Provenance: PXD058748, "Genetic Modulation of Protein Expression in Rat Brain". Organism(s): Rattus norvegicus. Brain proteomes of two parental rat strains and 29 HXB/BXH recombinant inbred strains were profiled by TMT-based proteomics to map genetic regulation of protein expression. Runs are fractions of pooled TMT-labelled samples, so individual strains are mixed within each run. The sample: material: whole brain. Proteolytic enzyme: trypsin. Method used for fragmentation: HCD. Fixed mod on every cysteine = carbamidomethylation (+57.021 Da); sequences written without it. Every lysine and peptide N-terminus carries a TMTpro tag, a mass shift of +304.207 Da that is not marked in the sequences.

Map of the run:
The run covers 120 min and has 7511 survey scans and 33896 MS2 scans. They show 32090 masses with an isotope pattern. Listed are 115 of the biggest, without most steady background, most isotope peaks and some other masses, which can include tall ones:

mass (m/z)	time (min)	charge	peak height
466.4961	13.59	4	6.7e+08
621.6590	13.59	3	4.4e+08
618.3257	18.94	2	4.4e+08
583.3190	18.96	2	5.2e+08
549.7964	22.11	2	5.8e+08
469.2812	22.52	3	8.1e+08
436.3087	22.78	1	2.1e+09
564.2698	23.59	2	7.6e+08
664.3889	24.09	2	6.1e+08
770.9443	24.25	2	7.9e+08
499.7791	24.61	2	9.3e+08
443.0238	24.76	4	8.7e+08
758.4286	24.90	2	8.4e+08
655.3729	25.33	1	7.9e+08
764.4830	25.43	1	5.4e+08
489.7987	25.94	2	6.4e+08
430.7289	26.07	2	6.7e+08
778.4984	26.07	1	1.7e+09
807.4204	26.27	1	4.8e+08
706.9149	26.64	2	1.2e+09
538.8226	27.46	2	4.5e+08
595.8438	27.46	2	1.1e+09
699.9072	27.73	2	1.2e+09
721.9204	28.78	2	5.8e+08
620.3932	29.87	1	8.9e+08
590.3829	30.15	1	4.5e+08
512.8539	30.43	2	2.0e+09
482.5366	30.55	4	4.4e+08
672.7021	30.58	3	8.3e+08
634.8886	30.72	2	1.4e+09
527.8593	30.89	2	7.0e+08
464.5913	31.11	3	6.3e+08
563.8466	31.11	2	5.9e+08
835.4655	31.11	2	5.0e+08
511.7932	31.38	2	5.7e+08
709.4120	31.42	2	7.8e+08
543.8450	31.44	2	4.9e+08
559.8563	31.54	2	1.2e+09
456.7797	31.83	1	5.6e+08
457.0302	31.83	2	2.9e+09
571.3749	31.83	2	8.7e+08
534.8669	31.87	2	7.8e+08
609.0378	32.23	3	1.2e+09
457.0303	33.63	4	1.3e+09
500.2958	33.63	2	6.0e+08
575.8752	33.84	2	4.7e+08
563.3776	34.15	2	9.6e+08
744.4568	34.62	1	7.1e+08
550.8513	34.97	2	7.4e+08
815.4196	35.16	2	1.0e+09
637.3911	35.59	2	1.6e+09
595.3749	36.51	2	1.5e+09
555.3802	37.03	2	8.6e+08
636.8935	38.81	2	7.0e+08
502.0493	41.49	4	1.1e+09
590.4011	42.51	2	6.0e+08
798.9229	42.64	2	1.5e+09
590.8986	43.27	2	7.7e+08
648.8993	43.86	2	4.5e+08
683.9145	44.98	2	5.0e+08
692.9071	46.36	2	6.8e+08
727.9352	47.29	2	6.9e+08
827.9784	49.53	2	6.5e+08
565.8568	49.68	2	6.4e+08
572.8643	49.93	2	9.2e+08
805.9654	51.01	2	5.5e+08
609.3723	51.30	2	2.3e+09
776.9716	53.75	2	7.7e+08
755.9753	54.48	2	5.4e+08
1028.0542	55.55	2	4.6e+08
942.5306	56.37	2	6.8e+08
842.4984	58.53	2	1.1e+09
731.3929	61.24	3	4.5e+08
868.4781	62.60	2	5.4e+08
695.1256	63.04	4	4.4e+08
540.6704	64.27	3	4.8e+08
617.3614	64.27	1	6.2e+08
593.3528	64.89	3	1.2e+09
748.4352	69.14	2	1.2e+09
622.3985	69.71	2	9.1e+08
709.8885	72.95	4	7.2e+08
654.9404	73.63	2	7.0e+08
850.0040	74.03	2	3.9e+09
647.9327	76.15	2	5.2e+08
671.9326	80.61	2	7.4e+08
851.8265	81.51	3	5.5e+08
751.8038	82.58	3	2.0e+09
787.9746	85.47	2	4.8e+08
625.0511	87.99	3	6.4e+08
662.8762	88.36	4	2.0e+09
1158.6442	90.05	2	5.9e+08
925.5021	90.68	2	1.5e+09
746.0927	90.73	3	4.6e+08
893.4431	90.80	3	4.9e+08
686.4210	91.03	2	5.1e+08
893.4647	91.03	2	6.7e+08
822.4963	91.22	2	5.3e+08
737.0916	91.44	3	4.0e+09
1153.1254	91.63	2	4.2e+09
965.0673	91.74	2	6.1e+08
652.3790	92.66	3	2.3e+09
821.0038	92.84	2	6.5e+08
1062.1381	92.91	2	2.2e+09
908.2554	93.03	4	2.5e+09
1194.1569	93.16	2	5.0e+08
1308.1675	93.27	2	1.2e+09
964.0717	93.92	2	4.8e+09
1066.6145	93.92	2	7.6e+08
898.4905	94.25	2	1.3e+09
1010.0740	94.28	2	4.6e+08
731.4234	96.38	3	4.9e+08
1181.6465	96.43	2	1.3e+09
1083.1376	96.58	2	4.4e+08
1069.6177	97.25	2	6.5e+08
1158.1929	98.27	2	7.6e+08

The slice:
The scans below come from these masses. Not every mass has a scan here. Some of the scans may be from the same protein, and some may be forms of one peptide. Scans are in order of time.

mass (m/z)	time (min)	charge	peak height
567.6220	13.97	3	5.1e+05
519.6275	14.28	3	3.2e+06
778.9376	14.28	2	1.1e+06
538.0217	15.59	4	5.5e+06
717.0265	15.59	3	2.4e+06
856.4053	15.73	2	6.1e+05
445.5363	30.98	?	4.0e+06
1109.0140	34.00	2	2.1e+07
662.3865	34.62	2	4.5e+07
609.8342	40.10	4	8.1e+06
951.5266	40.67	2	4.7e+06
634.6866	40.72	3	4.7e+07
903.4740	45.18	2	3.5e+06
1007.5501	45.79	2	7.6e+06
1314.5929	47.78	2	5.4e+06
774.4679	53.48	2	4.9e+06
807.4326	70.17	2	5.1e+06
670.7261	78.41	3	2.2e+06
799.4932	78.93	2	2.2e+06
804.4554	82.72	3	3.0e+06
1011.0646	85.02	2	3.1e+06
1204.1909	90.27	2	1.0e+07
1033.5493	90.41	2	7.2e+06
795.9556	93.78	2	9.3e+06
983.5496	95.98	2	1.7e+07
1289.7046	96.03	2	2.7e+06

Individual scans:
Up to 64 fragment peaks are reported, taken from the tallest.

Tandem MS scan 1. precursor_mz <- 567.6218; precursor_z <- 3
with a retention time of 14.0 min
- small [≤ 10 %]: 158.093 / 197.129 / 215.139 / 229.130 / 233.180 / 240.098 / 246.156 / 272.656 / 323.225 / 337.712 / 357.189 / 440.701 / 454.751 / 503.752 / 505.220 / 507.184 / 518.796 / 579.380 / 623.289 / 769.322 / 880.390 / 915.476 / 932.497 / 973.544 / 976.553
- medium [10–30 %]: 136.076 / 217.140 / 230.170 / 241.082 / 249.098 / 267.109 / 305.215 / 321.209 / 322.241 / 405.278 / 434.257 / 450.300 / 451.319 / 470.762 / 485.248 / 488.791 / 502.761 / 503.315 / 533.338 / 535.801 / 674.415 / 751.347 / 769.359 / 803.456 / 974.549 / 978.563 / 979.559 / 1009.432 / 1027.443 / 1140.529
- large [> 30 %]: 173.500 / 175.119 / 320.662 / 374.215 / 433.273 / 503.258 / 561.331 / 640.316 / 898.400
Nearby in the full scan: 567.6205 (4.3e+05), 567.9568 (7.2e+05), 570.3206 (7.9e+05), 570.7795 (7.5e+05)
Shortlist:
1. QQLEEEHEQAR 0.99
Source protein: Peripheral-type benzodiazepine receptor-associated protein 1 (Tspoap1, Q9JIR0)
Fragment assignments: 433.273 [b(1)], 561.331 [b(2)], 175.119 [y(1)], 640.316 [y(5)], 503.258 [y(4)], 374.215 [y(3)], 898.400 [y(7)], 320.662 [y(5) 2+], 305.215 [whole tag], 674.415 [b(3)], 1027.443 [y(8)], 769.359 [y(6)], 267.109 [EH internal], 803.456 [b(4)], 405.278 [a(1)], 533.338 [a(2)], 1009.432 [y(8)-H2O], 1140.529 [y(9)], 751.347 [y(6)-H2O], 485.248 [y(4)-H2O], 249.098 [EH-H2O internal], 246.156 [y(2)], 623.289 [y(5)-NH3], 229.130 [y(2)-NH3], 440.701 [y(7)-H2O 2+], 880.390 [y(7)-H2O], 158.093 [y(1)-NH3], 932.497 [b(5)], 357.189 [y(3)-NH3], 915.476 [b(5)-NH3], 505.220 [y(8)-H2O 2+]

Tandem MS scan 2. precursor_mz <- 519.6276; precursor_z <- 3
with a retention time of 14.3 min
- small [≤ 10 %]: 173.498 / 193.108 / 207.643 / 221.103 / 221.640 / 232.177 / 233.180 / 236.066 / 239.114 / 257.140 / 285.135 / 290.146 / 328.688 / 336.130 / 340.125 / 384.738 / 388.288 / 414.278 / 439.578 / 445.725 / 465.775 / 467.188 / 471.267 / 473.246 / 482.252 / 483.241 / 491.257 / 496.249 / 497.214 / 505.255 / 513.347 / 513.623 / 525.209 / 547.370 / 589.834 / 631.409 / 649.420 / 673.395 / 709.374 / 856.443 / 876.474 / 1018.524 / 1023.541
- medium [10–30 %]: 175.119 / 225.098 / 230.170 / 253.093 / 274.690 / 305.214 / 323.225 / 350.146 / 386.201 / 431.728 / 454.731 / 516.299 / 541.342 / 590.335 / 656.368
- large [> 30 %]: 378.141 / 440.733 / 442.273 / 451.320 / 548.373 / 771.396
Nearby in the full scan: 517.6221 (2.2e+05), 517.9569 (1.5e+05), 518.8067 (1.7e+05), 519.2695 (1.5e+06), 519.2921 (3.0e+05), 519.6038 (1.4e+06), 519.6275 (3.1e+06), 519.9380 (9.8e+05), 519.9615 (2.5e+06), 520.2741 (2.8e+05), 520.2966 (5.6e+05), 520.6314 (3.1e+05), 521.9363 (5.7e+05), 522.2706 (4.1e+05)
Shortlist:
1. HVDDHTPK 0.99
Source protein: Tight junction protein ZO-1 (Tjp1, A0A0G2K2P5)
Fragment assignments: 548.373 [y(2)], 771.396 [b(4)], 451.320 [y(1)], 442.273 [b(1)], 656.368 [b(3)], 386.201 [b(4) 2+], 454.731 [b(5) 2+], 305.214 [whole tag], 253.093 [DH internal], 274.690 [y(2) 2+], 541.342 [b(2)], 225.098 [DH-CO internal], 414.278 [a(1)], 328.688 [b(3) 2+], 239.114 [HT internal], 649.420 [y(3)], 445.725 [b(5)-H2O 2+], 496.249 [b(6)-H2O 2+], 505.255 [b(6) 2+], 467.188 [VDDH internal], 513.623 [precursor-H2O 3+], 384.738 [y(4)-H2O 2+], 221.103 [HT-H2O internal], 221.640 [b(1) 2+], 513.347 [a(2)], 631.409 [y(3)-H2O]

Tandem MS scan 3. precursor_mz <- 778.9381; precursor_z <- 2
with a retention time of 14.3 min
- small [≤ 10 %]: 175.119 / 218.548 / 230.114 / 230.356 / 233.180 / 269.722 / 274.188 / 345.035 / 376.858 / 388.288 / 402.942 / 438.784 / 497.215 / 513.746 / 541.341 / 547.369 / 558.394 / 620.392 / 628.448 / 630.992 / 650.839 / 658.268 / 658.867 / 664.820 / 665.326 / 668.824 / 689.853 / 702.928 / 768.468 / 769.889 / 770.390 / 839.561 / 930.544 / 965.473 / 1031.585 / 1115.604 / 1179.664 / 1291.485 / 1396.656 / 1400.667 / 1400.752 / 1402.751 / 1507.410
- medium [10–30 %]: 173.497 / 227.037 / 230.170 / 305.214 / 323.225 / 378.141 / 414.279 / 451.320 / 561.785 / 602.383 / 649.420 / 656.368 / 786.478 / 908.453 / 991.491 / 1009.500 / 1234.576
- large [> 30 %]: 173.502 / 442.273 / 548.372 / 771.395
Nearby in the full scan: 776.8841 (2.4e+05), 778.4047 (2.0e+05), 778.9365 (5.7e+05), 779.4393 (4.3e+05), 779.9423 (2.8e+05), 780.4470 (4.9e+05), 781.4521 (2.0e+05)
Same neutral mass as scan 2, at another charge and at about the same time. Shared peaks include scan 2's b(1), b(2), b(3), b(4), y(1), y(2) and y(3).
Shortlist:
1. HVDDHTPK 0.99
Source protein: Tight junction protein ZO-1 (Tjp1, A0A0G2K2P5)
Fragment assignments: 548.372 [y(2)], 771.395 [b(4)], 442.273 [b(1)], 786.478 [y(4)], 451.320 [y(1)], 305.214 [whole tag], 1009.500 [b(6)], 908.453 [b(5)], 414.279 [a(1)], 656.368 [b(3)], 991.491 [b(6)-H2O], 649.420 [y(3)], 541.341 [b(2)], 768.468 [y(4)-H2O], 1115.604 [y(7)]

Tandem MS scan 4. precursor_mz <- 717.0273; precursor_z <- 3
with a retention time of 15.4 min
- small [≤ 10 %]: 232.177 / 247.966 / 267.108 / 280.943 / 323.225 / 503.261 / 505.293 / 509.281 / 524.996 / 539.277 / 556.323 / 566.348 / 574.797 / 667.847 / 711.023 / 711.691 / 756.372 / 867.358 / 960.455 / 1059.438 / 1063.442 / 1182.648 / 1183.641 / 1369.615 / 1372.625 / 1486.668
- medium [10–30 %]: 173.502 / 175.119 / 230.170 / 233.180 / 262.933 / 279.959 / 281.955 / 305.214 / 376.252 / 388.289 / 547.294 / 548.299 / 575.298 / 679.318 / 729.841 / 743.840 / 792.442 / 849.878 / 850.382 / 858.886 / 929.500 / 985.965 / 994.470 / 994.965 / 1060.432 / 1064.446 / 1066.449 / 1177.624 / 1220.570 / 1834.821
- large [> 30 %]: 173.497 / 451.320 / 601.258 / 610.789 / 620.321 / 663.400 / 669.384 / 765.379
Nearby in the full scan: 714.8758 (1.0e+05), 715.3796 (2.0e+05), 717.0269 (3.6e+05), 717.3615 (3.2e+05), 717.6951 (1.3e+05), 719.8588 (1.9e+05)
Shortlist:
1. AEDAREEDHEPDK 0.99
Source protein: Microtubule-associated protein 1B (Map1b, P15205)
Fragment assignments: 610.789 [b(8) 2+], 663.400 [y(3)], 765.379 [y(10) 2+], 620.321 [b(3)], 451.320 [y(1)], 743.840 [b(10) 2+], 1220.570 [b(8)], 929.500 [y(5)], 850.382 [b(12) 2+ 13C], 849.878 [b(12) 2+], 305.214 [whole tag], 679.318 [b(9) 2+], 376.252 [b(1)], 792.442 [y(4)], 1486.668 [b(10)], 566.348 [y(2)], 505.293 [b(2)], 711.023 [precursor-H2O 3+], 267.108 [HE internal], 756.372 [y(10)-H2O 2+]

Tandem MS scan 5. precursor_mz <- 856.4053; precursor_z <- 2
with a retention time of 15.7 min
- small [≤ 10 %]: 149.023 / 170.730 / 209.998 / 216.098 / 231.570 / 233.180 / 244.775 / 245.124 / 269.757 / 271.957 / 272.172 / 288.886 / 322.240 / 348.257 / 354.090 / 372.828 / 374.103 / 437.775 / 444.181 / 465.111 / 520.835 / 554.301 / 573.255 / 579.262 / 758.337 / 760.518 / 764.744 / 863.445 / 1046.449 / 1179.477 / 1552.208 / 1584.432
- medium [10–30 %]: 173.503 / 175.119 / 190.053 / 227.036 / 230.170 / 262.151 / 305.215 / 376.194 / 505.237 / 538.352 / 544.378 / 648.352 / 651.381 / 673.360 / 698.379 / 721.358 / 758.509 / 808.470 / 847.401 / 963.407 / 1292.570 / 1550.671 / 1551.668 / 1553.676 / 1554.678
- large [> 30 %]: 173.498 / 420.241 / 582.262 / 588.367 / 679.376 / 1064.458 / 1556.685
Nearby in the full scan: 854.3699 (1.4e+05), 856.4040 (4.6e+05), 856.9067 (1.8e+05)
Shortlist:
1. DLDTNSQEENSR 0.99
Source protein: FERM and PDZ domain containing 1 (Frmpd1, D3ZW88)
Fragment assignments: 1064.458 [y(9)], 420.241 [b(1)], 1292.570 [y(11)], 648.352 [b(3)], 305.215 [whole tag], 175.119 [y(1)], 847.401 [precursor-H2O 2+], 376.194 [y(3)], 505.237 [y(4)], 262.151 [y(2)], 963.407 [y(8)], 863.445 [b(5)], 1046.449 [y(9)-H2O], 245.124 [y(2)-NH3], 1179.477 [y(10)]

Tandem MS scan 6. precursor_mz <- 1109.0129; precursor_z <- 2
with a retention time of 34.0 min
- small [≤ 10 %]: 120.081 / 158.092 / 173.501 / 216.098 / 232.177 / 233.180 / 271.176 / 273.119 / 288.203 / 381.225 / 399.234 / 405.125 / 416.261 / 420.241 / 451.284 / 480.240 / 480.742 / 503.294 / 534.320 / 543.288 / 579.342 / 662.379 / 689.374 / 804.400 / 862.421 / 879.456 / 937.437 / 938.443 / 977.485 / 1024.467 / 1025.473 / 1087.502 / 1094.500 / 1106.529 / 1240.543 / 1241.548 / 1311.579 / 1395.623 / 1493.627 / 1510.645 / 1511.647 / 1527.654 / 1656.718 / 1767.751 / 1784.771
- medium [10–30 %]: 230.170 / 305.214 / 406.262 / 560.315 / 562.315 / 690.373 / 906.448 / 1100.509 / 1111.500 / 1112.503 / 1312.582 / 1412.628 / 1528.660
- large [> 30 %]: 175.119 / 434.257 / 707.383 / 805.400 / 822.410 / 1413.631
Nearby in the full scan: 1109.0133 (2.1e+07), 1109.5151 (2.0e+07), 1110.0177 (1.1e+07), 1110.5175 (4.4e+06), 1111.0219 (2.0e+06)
Shortlist:
1. EQQDTAESSDDFGSQLR 0.99
Source protein: Protein bassoon (Bsn, O88778)
Fragment assignments: 707.383 [y(6)], 434.257 [b(1)], 822.410 [y(7)], 1413.631 [y(13) 13C], 175.119 [y(1)], 805.400 [b(4)], 562.315 [b(2)], 1112.503 [y(10) 13C], 1412.628 [y(13)], 305.214 [whole tag], 1111.500 [y(10)], 406.262 [a(1)], 1100.509 [precursor-NH3 2+], 690.373 [b(3)], 906.448 [b(5)], 560.315 [y(5)], 1106.529 [b(7)], 977.485 [b(6)], 158.092 [y(1)-NH3], 503.294 [y(4)], 534.320 [a(2)], 271.176 [y(2)-NH3], 288.203 [y(2)], 662.379 [a(3)], 1395.623 [b(10)], 1241.548 [y(11) 13C], 1311.579 [y(12)], 120.081 [imm(F)], 1510.645 [b(11)], 804.400 [y(7)-H2O], 1240.543 [y(11)], 416.261 [y(3)], 216.098 [SQ internal], 937.437 [y(8)], 399.234 [y(3)-NH3], 405.125 [SSDD internal], 1024.467 [y(9)], 689.374 [y(6)-H2O], 1493.627 [b(11)-NH3], 1527.654 [y(14)], 273.119 [GSQ internal], 543.288 [y(5)-NH3]

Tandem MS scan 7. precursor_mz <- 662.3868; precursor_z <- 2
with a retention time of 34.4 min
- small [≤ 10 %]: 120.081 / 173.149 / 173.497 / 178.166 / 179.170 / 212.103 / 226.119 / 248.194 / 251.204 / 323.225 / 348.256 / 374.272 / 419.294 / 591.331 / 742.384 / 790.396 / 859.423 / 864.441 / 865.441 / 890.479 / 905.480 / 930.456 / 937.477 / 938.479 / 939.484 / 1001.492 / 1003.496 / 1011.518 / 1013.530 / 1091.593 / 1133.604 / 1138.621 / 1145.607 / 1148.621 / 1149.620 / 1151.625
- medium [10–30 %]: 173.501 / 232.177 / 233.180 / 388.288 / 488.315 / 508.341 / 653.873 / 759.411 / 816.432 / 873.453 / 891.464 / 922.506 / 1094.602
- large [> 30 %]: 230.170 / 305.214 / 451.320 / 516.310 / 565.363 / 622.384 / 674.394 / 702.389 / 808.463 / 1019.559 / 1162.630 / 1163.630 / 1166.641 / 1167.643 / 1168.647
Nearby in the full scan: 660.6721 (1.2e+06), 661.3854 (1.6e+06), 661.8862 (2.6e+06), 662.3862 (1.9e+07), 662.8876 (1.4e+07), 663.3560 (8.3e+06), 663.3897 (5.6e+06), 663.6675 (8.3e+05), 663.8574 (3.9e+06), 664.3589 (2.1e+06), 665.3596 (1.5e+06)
Shortlist:
1. PNWGGGK 0.99
Source protein: Cysteine and glycine-rich protein 1 (Csrp1, P47875)
Fragment assignments: 622.384 [y(4)], 305.214 [whole tag], 516.310 [b(2)], 674.394 [a(3)], 565.363 [y(3)], 808.463 [y(5)], 702.389 [b(3)], 451.320 [y(1)], 508.341 [y(2)], 759.411 [b(4)], 488.315 [a(2)], 816.432 [b(5)], 922.506 [y(6)], 653.873 [precursor-NH3 2+], 873.453 [b(6)], 374.272 [a(1)], 905.480 [y(6)-NH3], 742.384 [b(4)-NH3]

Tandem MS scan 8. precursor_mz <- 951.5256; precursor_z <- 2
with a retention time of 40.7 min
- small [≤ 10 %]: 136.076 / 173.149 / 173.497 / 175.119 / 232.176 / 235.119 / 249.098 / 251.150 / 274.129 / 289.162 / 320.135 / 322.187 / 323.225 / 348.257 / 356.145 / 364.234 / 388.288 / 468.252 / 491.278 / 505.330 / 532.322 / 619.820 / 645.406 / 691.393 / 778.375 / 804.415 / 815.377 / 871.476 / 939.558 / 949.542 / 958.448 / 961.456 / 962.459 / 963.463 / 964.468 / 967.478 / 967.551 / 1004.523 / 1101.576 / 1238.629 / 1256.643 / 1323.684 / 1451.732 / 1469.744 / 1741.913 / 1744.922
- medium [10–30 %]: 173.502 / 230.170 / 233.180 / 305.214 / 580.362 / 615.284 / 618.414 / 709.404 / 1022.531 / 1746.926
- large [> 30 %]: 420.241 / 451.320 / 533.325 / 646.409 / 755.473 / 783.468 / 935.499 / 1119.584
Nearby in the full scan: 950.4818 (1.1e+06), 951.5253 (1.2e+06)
Shortlist:
1. DLLHPSPEEEK 0.99
Source protein: Small ribosomal subunit protein eS27 (Rps27, Q71TY3)
Fragment assignments: 646.409 [b(3)], 1119.584 [y(7)], 783.468 [b(4)], 533.325 [b(2)], 420.241 [b(1)], 935.499 [y(5)], 755.473 [a(4)], 451.320 [y(1)], 1022.531 [y(6)], 305.214 [whole tag], 618.414 [a(3)], 580.362 [y(2)], 709.404 [y(3)], 1256.643 [y(8)], 967.551 [b(6)], 505.330 [a(2)], 235.119 [HP internal], 1004.523 [y(6)-H2O], 949.542 [b(6)-H2O], 364.234 [LLH internal], 939.558 [a(6)], 1238.629 [y(8)-H2O], 1101.576 [y(7)-H2O], 356.145 [PEE internal], 619.820 [y(8)-H2O 2+], 1451.732 [b(10)], 691.393 [y(3)-H2O], 468.252 [y(5) 2+], 251.150 [LH internal]

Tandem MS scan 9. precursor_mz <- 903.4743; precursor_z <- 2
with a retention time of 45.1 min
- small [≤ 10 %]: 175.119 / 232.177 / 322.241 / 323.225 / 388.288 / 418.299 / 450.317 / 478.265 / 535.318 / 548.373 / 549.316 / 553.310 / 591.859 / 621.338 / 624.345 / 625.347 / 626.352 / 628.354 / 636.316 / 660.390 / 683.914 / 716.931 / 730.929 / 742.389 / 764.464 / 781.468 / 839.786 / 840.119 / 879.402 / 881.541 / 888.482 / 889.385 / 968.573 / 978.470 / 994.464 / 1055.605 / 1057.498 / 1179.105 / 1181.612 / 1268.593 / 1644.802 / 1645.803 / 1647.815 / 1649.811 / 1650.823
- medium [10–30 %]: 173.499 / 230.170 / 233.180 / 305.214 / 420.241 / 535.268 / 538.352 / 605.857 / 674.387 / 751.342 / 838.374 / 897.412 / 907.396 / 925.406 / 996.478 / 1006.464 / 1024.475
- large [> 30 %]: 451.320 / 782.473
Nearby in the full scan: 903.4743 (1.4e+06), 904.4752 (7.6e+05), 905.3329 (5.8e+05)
Shortlist:
1. DDTDSSVPFSK 0.99
Source protein: Sprouty-related protein with EVH-1 domain 1 (Spred1, A6HP93)
Fragment assignments: 782.473 [y(4)], 451.320 [y(1)], 925.406 [b(6)], 751.342 [b(4)], 1024.475 [b(7)], 535.268 [b(2)], 907.396 [b(6)-H2O], 538.352 [y(2)], 1006.464 [b(7)-H2O], 305.214 [whole tag], 838.374 [b(5)], 420.241 [b(1)], 897.412 [a(6)], 996.478 [a(7)], 1055.605 [y(7)], 881.541 [y(5)], 636.316 [b(3)], 1268.593 [b(9)], 764.464 [y(4)-H2O], 968.573 [y(6)]

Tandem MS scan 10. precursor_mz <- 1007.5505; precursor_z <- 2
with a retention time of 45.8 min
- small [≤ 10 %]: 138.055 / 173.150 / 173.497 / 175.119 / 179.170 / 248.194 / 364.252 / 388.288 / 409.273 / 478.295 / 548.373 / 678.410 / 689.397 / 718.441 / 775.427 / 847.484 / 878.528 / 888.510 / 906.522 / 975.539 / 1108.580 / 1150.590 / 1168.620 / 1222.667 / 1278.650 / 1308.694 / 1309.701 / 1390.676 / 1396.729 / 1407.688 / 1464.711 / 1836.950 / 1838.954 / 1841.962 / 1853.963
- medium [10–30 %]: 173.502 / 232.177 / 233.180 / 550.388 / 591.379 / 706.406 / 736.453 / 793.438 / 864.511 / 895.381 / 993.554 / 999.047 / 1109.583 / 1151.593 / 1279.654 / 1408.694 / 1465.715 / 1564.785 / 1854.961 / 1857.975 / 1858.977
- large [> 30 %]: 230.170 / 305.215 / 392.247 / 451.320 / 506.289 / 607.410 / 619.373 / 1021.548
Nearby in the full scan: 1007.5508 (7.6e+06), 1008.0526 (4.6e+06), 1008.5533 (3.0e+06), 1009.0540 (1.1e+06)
Shortlist:
1. SNLSSLDEQEGVK 0.99
Source protein: gamma-glutamylcyclotransferase (Ggct, D3ZPV8)
Fragment assignments: 451.320 [y(1)], 607.410 [y(3)], 506.289 [b(2)], 305.215 [whole tag], 619.373 [b(3)], 1021.548 [b(7)], 392.247 [b(1)], 706.406 [b(4)], 591.379 [a(3)], 793.438 [b(5)], 993.554 [y(6)], 736.453 [y(4)], 999.047 [precursor-NH3 2+], 1109.583 [y(7) 13C], 550.388 [y(2)], 1279.654 [b(9) 13C], 864.511 [y(5)], 775.427 [b(5)-H2O], 906.522 [b(6)], 1108.580 [y(7)], 364.252 [a(1)], 1150.590 [b(8)], 847.484 [y(5)-NH3], 1278.650 [b(9)], 1407.688 [b(10)], 888.510 [b(6)-H2O], 718.441 [y(4)-H2O], 975.539 [y(6)-H2O], 878.528 [a(6)], 1464.711 [b(11)], 678.410 [a(4)], 1390.676 [b(10)-NH3], 478.295 [a(2)], 1308.694 [y(9)]

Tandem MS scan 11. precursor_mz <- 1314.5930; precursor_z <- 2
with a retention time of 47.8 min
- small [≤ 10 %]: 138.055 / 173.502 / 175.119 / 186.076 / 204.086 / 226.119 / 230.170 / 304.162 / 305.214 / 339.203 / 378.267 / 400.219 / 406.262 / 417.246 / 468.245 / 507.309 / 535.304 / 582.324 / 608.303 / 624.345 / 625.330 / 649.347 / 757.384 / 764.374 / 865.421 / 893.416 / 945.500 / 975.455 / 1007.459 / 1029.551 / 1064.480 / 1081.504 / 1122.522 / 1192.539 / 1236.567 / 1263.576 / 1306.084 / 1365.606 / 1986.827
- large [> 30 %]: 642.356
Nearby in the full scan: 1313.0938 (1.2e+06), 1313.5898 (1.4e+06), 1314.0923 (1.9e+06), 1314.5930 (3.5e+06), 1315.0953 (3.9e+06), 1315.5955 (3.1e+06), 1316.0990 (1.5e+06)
Shortlist:
1. TENDENGQAENFSMDPQLER 0.99
Source protein: Dynamin-3 (Dnm3, Q08877)
Fragment assignments: 642.356 [y(5)], 175.119 [y(1)], 764.374 [b(4)], 625.330 [y(5)-NH3], 406.262 [b(1)], 226.119 [PQ internal], 535.304 [b(2)], 1007.459 [b(6)], 305.214 [whole tag], 893.416 [b(5)], 339.203 [PQL internal], 1192.539 [b(8)], 975.455 [y(8)], 468.245 [PQLE internal], 649.347 [b(3)], 624.345 [y(5)-H2O], 1236.567 [y(10)], 1064.480 [b(7)], 400.219 [y(3)-NH3], 304.162 [y(2)], 378.267 [a(1)], 507.309 [a(2)], 1986.827 [b(15)], 1263.576 [b(9)], 417.246 [y(3)], 865.421 [a(5)], 1365.606 [y(11)], 1122.522 [y(9)], 1306.084 [precursor-NH3 2+], 757.384 [y(6)]

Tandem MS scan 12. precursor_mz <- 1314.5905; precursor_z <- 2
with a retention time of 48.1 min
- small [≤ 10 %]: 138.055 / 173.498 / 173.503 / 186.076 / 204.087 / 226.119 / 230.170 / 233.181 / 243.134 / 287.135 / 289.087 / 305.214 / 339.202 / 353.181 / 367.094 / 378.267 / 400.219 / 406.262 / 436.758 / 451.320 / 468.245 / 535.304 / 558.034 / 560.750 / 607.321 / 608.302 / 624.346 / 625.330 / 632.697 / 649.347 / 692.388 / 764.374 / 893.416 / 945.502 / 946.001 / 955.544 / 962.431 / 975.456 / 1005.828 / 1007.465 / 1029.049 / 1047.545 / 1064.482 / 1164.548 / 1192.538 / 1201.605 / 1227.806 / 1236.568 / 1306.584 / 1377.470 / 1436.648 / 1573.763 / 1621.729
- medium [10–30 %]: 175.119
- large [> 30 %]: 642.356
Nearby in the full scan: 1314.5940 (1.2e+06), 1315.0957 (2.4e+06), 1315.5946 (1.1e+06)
Same precursor as scan 11 and at about the same time. The peaks in common include that scan's b(5), b(6), b(7), b(8), y(1), y(5), y(8) and y(10).
Shortlist:
1. TENDENGQAENFSMDPQLER 0.99
Source protein: Dynamin-3 (Dnm3, Q08877)
Fragment assignments: 642.356 [y(5)], 175.119 [y(1)], 764.374 [b(4)], 625.330 [y(5)-NH3], 406.262 [b(1)], 226.119 [PQ internal], 535.304 [b(2)], 305.214 [whole tag], 649.347 [b(3)], 339.202 [PQL internal], 893.416 [b(5)], 1064.482 [b(7)], 1192.538 [b(8)], 624.346 [y(5)-H2O], 1007.465 [b(6)], 378.267 [a(1)], 468.245 [PQLE internal], 1236.568 [y(10)], 400.219 [y(3)-NH3], 287.135 [y(2)-NH3], 243.134 [LE internal], 1164.548 [a(8)], 1621.729 [y(14)], 1436.648 [y(12)], 975.456 [y(8)]

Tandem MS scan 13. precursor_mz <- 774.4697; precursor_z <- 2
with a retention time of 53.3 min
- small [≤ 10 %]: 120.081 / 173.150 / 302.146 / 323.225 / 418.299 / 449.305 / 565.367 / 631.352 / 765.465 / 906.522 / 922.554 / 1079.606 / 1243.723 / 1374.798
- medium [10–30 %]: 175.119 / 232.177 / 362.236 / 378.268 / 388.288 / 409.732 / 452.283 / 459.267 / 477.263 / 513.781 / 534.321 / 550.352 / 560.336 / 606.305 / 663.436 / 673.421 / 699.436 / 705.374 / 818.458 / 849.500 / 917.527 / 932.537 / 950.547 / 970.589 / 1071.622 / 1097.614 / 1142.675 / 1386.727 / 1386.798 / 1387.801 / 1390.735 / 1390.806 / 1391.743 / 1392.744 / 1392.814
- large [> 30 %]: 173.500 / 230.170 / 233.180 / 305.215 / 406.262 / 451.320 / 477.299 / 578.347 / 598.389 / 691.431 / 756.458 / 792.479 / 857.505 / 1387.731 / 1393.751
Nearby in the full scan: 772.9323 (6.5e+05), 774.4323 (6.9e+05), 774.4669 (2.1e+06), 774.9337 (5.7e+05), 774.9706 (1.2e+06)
Shortlist:
1. TATITGTFK 0.99
Source protein: Adhesion G protein-coupled receptor B1 (Adgrb1, C0HL12)
Fragment assignments: 451.320 [y(1)], 578.347 [b(3)], 406.262 [b(1)], 857.505 [y(5)], 305.215 [whole tag], 756.458 [y(4)], 691.431 [b(4)], 598.389 [y(2)], 477.299 [b(2)], 792.479 [b(5)], 950.547 [b(7)], 849.500 [b(6)], 699.436 [y(3)], 970.589 [y(6)], 663.436 [a(4)], 673.421 [b(4)-H2O], 560.336 [b(3)-H2O], 378.268 [a(1)], 1142.675 [y(8)], 932.537 [b(7)-H2O], 1097.614 [b(8)], 550.352 [a(3)], 922.554 [a(7)], 449.305 [a(2)], 765.465 [precursor-H2O 2+], 1079.606 [b(8)-H2O], 120.081 [imm(F)]

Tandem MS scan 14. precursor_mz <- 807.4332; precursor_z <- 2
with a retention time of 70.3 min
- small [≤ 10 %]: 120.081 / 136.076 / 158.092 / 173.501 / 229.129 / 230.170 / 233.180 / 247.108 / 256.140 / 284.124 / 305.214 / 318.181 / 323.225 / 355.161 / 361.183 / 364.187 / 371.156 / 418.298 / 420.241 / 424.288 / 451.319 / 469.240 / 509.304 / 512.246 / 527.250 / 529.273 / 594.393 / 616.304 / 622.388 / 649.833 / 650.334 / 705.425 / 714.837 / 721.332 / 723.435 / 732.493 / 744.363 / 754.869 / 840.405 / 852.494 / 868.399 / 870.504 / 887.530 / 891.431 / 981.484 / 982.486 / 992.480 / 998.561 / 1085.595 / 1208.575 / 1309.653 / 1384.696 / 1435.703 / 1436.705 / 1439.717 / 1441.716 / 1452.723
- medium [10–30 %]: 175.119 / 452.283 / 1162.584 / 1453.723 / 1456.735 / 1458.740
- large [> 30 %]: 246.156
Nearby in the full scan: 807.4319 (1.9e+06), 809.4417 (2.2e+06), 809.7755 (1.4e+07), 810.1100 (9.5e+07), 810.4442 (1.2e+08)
Shortlist:
1. FGLTFQSPADAR 0.99
Source protein: Sprouty-related protein with EVH-1 domain 1 (Spred1, A6HP93)
Fragment assignments: 246.156 [y(2)], 175.119 [y(1)], 452.283 [b(1)], 1162.584 [y(11)], 305.214 [whole tag], 509.304 [b(2)], 723.435 [b(4)], 529.273 [y(5)], 424.288 [a(1)], 622.388 [b(3)], 120.081 [imm(F)], 512.246 [y(5)-NH3], 284.124 [PAD internal], 158.092 [y(1)-NH3], 616.304 [y(6)], 992.480 [y(9)], 229.129 [y(2)-NH3], 870.504 [b(5)], 998.561 [b(6)], 594.393 [a(3)], 891.431 [y(8)], 355.161 [PADA internal], 1085.595 [b(7)], 371.156 [SPAD internal], 705.425 [b(4)-H2O], 744.363 [y(7)], 361.183 [y(3)], 852.494 [b(5)-H2O]

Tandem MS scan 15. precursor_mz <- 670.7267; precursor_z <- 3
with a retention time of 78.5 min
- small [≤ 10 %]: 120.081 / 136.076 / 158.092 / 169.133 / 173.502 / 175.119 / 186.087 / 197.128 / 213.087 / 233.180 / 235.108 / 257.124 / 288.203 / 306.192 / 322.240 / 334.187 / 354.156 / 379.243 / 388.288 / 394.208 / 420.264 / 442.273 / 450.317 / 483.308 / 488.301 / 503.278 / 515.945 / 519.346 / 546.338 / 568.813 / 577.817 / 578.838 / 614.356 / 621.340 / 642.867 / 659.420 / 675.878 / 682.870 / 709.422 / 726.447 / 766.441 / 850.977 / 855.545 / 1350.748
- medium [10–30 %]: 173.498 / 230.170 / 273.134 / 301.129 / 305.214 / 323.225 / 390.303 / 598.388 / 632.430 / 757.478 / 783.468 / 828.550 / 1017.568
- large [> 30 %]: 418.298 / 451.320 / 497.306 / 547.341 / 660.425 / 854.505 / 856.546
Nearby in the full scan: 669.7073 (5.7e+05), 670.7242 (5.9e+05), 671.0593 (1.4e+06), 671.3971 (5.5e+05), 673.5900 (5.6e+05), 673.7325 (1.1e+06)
Shortlist:
1. IEIPVHYAGQFK 0.99
Source protein: GRB2 associated regulator of MAPK1 subtype 1 (Garem1, A0A8I6AHF4)
Fragment assignments: 660.425 [b(3)], 856.546 [b(5)], 547.341 [b(2)], 451.320 [y(1)], 497.306 [b(6) 2+], 418.298 [b(1)], 854.505 [y(5)], 598.388 [y(2)], 783.468 [y(4)], 305.214 [whole tag], 757.478 [b(4)], 1017.568 [y(6)], 273.134 [HY-CO internal], 828.550 [a(5)], 301.129 [HY internal], 390.303 [a(1)], 632.430 [a(3)], 136.076 [imm(Y)], 578.838 [b(7) 2+], 120.081 [imm(F)], 614.356 [b(8) 2+], 577.817 [y(7) 2+], 519.346 [a(2)], 334.187 [PVH internal], 726.447 [y(3)], 197.128 [PV internal], 1350.748 [y(9)], 642.867 [b(9) 2+], 488.301 [b(6)-H2O 2+], 169.133 [PV-CO internal], 158.092 [GQ-CO internal], 766.441 [y(4)-NH3], 235.108 [YA internal], 257.124 [AGQ internal], 675.878 [y(9) 2+], 709.422 [y(3)-NH3], 186.087 [GQ internal]

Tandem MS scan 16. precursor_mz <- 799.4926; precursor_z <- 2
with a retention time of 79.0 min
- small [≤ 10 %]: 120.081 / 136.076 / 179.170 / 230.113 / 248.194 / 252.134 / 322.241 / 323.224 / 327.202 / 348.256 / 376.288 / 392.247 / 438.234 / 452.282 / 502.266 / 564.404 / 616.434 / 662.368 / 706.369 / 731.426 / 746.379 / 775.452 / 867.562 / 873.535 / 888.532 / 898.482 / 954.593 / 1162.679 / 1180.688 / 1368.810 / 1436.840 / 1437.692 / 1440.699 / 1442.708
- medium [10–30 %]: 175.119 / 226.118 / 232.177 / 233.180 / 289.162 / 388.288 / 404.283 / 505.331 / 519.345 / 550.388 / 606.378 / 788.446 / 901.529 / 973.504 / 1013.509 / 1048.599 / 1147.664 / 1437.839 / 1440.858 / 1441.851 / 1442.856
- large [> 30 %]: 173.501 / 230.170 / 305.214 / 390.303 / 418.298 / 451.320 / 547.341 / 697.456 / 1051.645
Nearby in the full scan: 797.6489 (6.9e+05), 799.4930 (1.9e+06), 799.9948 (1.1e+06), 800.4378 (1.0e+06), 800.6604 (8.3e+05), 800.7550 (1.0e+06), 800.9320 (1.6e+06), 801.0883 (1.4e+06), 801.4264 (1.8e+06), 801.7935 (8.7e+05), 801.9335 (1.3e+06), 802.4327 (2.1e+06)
Shortlist:
1. LEPSGIFVK 0.99
Source protein: Multiple PDZ domain protein (Mpdz, O55164)
Fragment assignments: 451.320 [y(1)], 547.341 [b(2)], 418.298 [b(1)], 305.214 [whole tag], 1051.645 [y(7)], 697.456 [y(3)], 390.303 [a(1)], 550.388 [y(2)], 901.529 [b(6)], 788.446 [b(5)], 519.345 [a(2)], 1048.599 [b(7)], 1147.664 [b(8)], 867.562 [y(5)], 120.081 [imm(F)], 873.535 [a(6)], 1162.679 [y(8)-H2O], 1180.688 [y(8)], 731.426 [b(4)], 502.266 [PSGIF internal], 954.593 [y(6)]

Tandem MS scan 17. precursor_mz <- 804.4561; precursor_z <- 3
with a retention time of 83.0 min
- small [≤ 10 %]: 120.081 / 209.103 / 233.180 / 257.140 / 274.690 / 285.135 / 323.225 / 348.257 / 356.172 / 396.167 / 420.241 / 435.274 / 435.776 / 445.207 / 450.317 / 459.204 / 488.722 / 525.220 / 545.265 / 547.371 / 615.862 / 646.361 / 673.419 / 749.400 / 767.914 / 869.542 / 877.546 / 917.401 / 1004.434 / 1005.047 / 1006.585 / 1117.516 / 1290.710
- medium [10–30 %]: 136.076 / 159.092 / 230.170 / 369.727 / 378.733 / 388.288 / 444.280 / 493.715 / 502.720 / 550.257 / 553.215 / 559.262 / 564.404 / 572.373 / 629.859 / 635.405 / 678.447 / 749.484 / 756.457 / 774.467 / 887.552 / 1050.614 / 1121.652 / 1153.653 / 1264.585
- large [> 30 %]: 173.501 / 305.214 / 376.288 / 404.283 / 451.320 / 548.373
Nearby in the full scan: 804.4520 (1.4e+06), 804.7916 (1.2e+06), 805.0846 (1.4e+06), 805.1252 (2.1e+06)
Shortlist:
1. VPATTLYAHFEQANIK 0.99
Source protein: Nuclear pore complex protein Nup54 (Nup54, P70582)
Fragment assignments: 404.283 [b(1)], 451.320 [y(1)], 305.214 [whole tag], 376.288 [a(1)], 887.552 [b(6)], 1121.652 [b(8)], 136.076 [imm(Y)], 774.467 [b(5)], 749.484 [y(4)], 564.404 [y(2)], 678.447 [y(3)], 756.457 [b(5)-H2O], 1153.653 [y(7)], 572.373 [b(3)], 629.859 [b(9) 2+], 1050.614 [b(7)], 285.135 [HF internal], 1006.585 [y(6)], 209.103 [AH internal], 767.914 [b(11) 2+], 120.081 [imm(F)], 673.419 [b(4)], 877.546 [y(5)], 257.140 [HF-CO internal], 356.172 [AHF internal], 869.542 [b(6)-H2O], 1290.710 [y(8)]

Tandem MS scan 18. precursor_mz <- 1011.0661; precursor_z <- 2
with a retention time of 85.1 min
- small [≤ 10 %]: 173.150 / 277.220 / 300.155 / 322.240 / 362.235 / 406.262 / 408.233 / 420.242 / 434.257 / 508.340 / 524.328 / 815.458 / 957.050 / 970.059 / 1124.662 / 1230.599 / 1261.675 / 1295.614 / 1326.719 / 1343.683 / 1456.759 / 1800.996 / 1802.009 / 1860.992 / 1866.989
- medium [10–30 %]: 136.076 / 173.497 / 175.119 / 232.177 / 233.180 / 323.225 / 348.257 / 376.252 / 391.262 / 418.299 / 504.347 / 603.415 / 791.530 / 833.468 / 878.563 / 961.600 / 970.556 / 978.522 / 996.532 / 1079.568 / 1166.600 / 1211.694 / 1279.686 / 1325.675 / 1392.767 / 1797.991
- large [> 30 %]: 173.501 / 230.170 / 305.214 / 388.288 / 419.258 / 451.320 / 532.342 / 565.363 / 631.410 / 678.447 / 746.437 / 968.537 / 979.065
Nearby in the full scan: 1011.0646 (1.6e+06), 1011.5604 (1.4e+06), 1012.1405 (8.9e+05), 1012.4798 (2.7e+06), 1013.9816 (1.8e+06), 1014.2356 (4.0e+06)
Shortlist:
1. NLVDSYM(ox)SIINK 0.99
Source protein: Dynamin-3 (Dnm3, Q08877)
Fragment assignments: 451.320 [y(1)], 565.363 [y(2)], 419.258 [b(1)], 746.437 [b(4)], 532.342 [b(2)], 979.065 [precursor-CH4SO 2+], 305.214 [whole tag], 678.447 [y(3)], 631.410 [b(3)], 968.537 [a(6)], 833.468 [b(5)], 504.347 [a(2)], 603.415 [a(3)], 1079.568 [b(7)-CH4SO], 1211.694 [y(8)-CH4SO], 996.532 [b(6)], 1166.600 [b(8)-CH4SO], 878.563 [y(5)], 961.600 [y(6)-CH4SO], 791.530 [y(4)], 136.076 [imm(Y)], 978.522 [b(6)-H2O], 391.262 [a(1)], 1392.767 [b(10)-CH4SO], 1325.675 [b(9)-H2O], 1279.686 [b(9)-CH4SO], 815.458 [b(5)-H2O], 1326.719 [y(9)-CH4SO], 1124.662 [y(7)-CH4SO], 1343.683 [b(9)], 1230.599 [b(8)], 1456.759 [b(10)]

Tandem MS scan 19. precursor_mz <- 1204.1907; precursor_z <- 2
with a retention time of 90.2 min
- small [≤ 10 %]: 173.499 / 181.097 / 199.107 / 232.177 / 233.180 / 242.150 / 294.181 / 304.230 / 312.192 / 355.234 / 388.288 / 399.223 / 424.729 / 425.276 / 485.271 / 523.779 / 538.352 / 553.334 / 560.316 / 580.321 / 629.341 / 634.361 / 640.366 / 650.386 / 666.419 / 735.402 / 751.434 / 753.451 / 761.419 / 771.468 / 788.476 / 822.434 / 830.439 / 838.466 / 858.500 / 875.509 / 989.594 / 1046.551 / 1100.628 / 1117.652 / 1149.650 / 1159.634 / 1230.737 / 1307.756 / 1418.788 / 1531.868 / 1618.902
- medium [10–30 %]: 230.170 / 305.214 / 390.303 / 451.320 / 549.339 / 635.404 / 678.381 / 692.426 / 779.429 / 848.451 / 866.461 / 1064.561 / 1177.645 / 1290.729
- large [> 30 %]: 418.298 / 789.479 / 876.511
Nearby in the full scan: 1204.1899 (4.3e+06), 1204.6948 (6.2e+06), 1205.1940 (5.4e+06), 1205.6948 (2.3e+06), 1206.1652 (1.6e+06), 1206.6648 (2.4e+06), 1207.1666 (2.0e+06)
Shortlist:
1. IMETSPTLLQISPGPSK 0.99
Source protein: Rab11 family-interacting protein 5 (Rab11fip5, A0A0G2K1W1)
Fragment assignments: 789.479 [y(5)], 418.298 [b(1)], 876.511 [y(6)], 866.461 [b(5)], 635.404 [y(3)], 678.381 [b(3)], 451.320 [y(1)], 692.426 [y(4)], 305.214 [whole tag], 779.429 [b(4)], 390.303 [a(1)], 549.339 [b(2)], 1177.645 [b(8)], 1064.561 [b(7)], 1290.729 [b(9)], 848.451 [b(5)-H2O], 1418.788 [b(10)], 989.594 [y(7)], 838.466 [a(5)], 1149.650 [a(8)], 650.386 [a(3)], 553.334 [PTLLQ internal], 771.468 [y(12) 2+], 1117.652 [y(8)], 1159.634 [b(8)-H2O], 294.181 [PTL-H2O internal], 1046.551 [b(7)-H2O], 1230.737 [y(9)], 761.419 [b(4)-H2O], 1531.868 [b(11)], 858.500 [y(6)-H2O], 312.192 [PTL internal], 1618.902 [b(12)], 1100.628 [y(8)-NH3], 751.434 [a(4)], 425.276 [PTLL internal], 181.097 [PT-H2O internal], 242.150 [LQ internal], 538.352 [y(2)], 199.107 [PT internal], 666.419 [PTLLQI internal], 355.234 [LLQ internal], 399.223 [SPTL internal]

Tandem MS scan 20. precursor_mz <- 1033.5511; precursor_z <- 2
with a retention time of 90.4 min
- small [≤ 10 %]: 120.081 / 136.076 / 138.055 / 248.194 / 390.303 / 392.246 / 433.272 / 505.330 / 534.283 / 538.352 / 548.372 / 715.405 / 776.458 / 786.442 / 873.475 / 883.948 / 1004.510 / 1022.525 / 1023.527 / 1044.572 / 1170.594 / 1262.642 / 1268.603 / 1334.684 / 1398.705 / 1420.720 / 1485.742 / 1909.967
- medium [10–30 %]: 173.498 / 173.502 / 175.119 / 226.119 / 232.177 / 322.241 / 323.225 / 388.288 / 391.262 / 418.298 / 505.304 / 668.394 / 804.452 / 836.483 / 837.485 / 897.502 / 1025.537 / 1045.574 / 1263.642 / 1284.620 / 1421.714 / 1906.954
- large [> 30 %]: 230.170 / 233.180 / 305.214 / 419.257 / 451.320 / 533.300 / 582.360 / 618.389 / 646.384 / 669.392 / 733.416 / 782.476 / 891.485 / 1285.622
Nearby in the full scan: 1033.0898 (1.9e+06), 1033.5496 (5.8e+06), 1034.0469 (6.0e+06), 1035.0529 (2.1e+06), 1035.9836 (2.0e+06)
Shortlist:
1. NNLSASMFDLSMK 0.99
Source protein: Rab11 family-interacting protein 5 (Rab11fip5, A0A0G2K1W1)
Fragment assignments: 451.320 [y(1)], 533.300 [b(2)], 305.214 [whole tag], 646.384 [b(3)], 669.392 [y(3)], 419.257 [b(1)], 782.476 [y(4)], 733.416 [b(4)], 582.360 [y(2)], 618.389 [a(3)], 891.485 [b(6)], 804.452 [b(5)], 1284.620 [b(9)], 505.304 [a(2)], 391.262 [a(1)], 1263.642 [y(8) 13C], 897.502 [y(5)], 873.475 [b(6)-H2O], 1044.572 [y(6)], 1023.527 [b(7) 13C], 120.081 [imm(F)], 786.442 [b(5)-H2O], 1262.642 [y(8)], 1004.510 [b(7)-H2O], 1022.525 [b(7)], 776.458 [a(5)], 715.405 [b(4)-H2O], 1420.720 [y(10)]

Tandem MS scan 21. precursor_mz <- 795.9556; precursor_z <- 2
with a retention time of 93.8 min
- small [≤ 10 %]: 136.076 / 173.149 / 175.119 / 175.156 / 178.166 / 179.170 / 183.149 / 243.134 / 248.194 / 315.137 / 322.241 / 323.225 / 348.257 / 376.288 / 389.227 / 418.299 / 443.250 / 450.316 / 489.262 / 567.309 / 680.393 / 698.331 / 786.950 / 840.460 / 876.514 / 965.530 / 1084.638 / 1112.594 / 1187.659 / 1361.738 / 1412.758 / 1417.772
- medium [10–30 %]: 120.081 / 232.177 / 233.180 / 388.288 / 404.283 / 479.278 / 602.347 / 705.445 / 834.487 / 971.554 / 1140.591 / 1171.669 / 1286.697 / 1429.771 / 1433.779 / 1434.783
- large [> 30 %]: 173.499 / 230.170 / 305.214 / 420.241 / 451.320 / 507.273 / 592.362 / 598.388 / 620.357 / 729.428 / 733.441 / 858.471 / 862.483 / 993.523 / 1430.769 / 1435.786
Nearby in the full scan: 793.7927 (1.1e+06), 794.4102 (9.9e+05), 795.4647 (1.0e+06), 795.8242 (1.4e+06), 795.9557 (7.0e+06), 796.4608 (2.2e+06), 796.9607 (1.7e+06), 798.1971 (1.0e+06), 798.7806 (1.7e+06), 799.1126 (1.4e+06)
Shortlist:
1. DSLLEMFK 0.99
Source protein: threonine--tRNA ligase (Tars3, A0A8I6AAW1)
Fragment assignments: 862.483 [b(5)], 620.357 [b(3)], 420.241 [b(1)], 451.320 [y(1)], 733.441 [b(4)], 598.388 [y(2)], 729.428 [y(3)], 507.273 [b(2)], 993.523 [b(6)], 305.214 [whole tag], 592.362 [a(3)], 858.471 [y(4)], 971.554 [y(5)], 1140.591 [b(7)], 1171.669 [y(7)], 705.445 [a(4)], 120.081 [imm(F)], 834.487 [a(5)], 479.278 [a(2)], 602.347 [b(3)-H2O], 786.950 [precursor-H2O 2+], 1112.594 [a(7)], 965.530 [a(6)], 1084.638 [y(6)], 840.460 [y(4)-H2O], 243.134 [LE internal], 443.250 [SLLE internal], 489.262 [b(2)-H2O]

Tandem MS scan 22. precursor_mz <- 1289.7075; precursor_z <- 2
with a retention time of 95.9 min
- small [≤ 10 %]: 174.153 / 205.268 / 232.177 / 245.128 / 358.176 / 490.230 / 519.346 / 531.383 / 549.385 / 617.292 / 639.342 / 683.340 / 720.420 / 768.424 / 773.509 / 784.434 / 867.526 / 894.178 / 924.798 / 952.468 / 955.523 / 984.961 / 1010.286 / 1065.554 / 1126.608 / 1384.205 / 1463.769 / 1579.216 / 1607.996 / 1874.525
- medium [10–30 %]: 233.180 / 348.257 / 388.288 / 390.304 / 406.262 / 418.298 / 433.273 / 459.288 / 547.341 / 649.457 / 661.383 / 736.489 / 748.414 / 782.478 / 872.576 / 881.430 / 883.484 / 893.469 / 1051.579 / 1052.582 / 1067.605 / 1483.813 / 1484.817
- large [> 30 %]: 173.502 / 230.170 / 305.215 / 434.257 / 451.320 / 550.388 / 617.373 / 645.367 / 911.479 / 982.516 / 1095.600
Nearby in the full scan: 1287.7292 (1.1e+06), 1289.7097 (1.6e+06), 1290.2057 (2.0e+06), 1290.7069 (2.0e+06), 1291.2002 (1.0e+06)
Shortlist:
1. ELNSYAIPFLGSDMSVVK 0.99
Source protein: Saccharopine dehydrogenase-like oxidoreductase (Sccpdh, Q6AY30)
Fragment assignments: 451.320 [y(1)], 982.516 [b(6)], 305.215 [whole tag], 434.257 [b(1)], 550.388 [y(2)], 911.479 [b(5)], 1095.600 [b(7)], 748.414 [b(4)], 661.383 [b(3)], 547.341 [b(2)], 1484.817 [y(11) 13C], 1052.582 [y(7)-H2O 13C], 1483.813 [y(11)], 736.489 [y(4)], 883.484 [a(5)], 1051.579 [y(7)-H2O], 1067.605 [a(7)], 649.457 [y(3)], 406.262 [a(1)], 893.469 [b(5)-H2O], 867.526 [y(5)], 245.128 [PF internal], 720.420 [a(4)], 1126.608 [y(8)], 617.292 [PFLGSD internal], 519.346 [a(2)]

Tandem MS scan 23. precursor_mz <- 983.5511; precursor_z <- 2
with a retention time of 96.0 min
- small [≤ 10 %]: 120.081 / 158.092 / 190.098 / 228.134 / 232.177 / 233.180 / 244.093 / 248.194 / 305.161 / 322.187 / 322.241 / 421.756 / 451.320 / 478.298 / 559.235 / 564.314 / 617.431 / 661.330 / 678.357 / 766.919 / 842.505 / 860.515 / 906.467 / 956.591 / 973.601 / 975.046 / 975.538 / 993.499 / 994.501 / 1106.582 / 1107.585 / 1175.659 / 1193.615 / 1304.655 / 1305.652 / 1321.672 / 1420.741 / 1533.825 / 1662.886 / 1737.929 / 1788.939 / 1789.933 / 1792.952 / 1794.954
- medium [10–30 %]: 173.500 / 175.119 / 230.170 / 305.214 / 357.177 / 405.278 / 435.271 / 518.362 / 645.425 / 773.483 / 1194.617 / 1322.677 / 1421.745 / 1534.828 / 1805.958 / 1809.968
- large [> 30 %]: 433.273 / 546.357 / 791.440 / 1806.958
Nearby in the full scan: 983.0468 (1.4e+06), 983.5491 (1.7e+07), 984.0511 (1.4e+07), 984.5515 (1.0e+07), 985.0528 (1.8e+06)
Shortlist:
1. QIVQSISDLNEIFR 0.99
Source protein: Syntaxin 16 (Stx16, D3Z9R7)
Fragment assignments: 433.273 [b(1)], 791.440 [y(6)], 546.357 [b(2)], 645.425 [b(3)], 175.119 [y(1)], 405.278 [a(1)], 305.214 [whole tag], 435.271 [y(3)], 518.362 [a(2)], 773.483 [b(4)], 357.177 [LNE internal], 305.161 [y(2)-NH3], 1193.615 [y(10)], 1420.741 [y(12)], 994.501 [y(8) 13C], 1305.652 [y(11)-NH3 13C], 993.499 [y(8)], 322.187 [y(2)], 860.515 [b(5)], 1175.659 [b(8)], 1321.672 [y(11)], 842.505 [b(5)-H2O], 1304.655 [y(11)-NH3], 120.081 [imm(F)], 158.092 [y(1)-NH3], 1107.585 [y(9) 13C], 564.314 [y(4)], 617.431 [a(3)], 906.467 [y(7)], 244.093 [NE internal], 1106.582 [y(9)], 678.357 [y(5)], 1533.825 [y(13)], 973.601 [b(6)], 228.134 [VQ internal]

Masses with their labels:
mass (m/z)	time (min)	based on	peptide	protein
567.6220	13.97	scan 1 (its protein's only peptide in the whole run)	QQLEEEHEQAR	Tspoap1 (rests on one peptide)
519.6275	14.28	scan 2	HVDDHTPK	Tjp1
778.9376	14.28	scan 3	HVDDHTPK	Tjp1
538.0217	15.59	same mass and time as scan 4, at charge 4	AEDAREEDHEPDK	Map1b
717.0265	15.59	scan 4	AEDAREEDHEPDK	Map1b
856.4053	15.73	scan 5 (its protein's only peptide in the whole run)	DLDTNSQEENSR	Frmpd1 (rests on one peptide)
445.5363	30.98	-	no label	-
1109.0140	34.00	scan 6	EQQDTAESSDDFGSQLR	Bsn
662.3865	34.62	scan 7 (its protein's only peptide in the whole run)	PNWGGGK	Csrp1 (rests on one peptide)
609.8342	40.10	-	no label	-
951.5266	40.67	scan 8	DLLHPSPEEEK	Rps27
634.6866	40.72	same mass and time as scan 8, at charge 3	DLLHPSPEEEK	Rps27
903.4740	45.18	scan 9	DDTDSSVPFSK	Spred1
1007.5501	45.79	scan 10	SNLSSLDEQEGVK	Ggct
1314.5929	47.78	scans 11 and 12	TENDENGQAENFSMDPQLER	Dnm3
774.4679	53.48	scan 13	TATITGTFK	Adgrb1
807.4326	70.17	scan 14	FGLTFQSPADAR	Spred1
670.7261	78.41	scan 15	IEIPVHYAGQFK	Garem1
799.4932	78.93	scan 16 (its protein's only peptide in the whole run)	LEPSGIFVK	Mpdz (rests on one peptide)
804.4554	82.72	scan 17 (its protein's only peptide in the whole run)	VPATTLYAHFEQANIK	Nup54 (rests on one peptide)
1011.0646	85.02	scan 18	NLVDSYM(ox)SIINK	Dnm3
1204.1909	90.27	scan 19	IMETSPTLLQISPGPSK	Rab11fip5
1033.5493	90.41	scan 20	NNLSASMFDLSMK	Rab11fip5
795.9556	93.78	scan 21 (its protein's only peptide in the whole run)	DSLLEMFK	Tars3 (rests on one peptide)
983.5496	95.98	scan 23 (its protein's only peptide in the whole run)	QIVQSISDLNEIFR	Stx16 (rests on one peptide)
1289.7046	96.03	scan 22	ELNSYAIPFLGSDMSVVK	Sccpdh

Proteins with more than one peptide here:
- Scans 9 and 14: 2 peptides of Sprouty-related protein with EVH-1 domain 1 (Spred1, A6HP93). These scans cover residues 99-110 and 275-285 of its 444 residues.
- Scans 11, 12 and 18: 2 peptides of Dynamin-3 (Dnm3, Q08877). These scans cover residues 638-657 and 664-675 of its 869 residues.
- Scans 19 and 20: 2 peptides of Rab11 family-interacting protein 5 (Rab11fip5, A0A0G2K1W1). These scans cover residues 171-183 and 1301-1317 of its 1317 residues.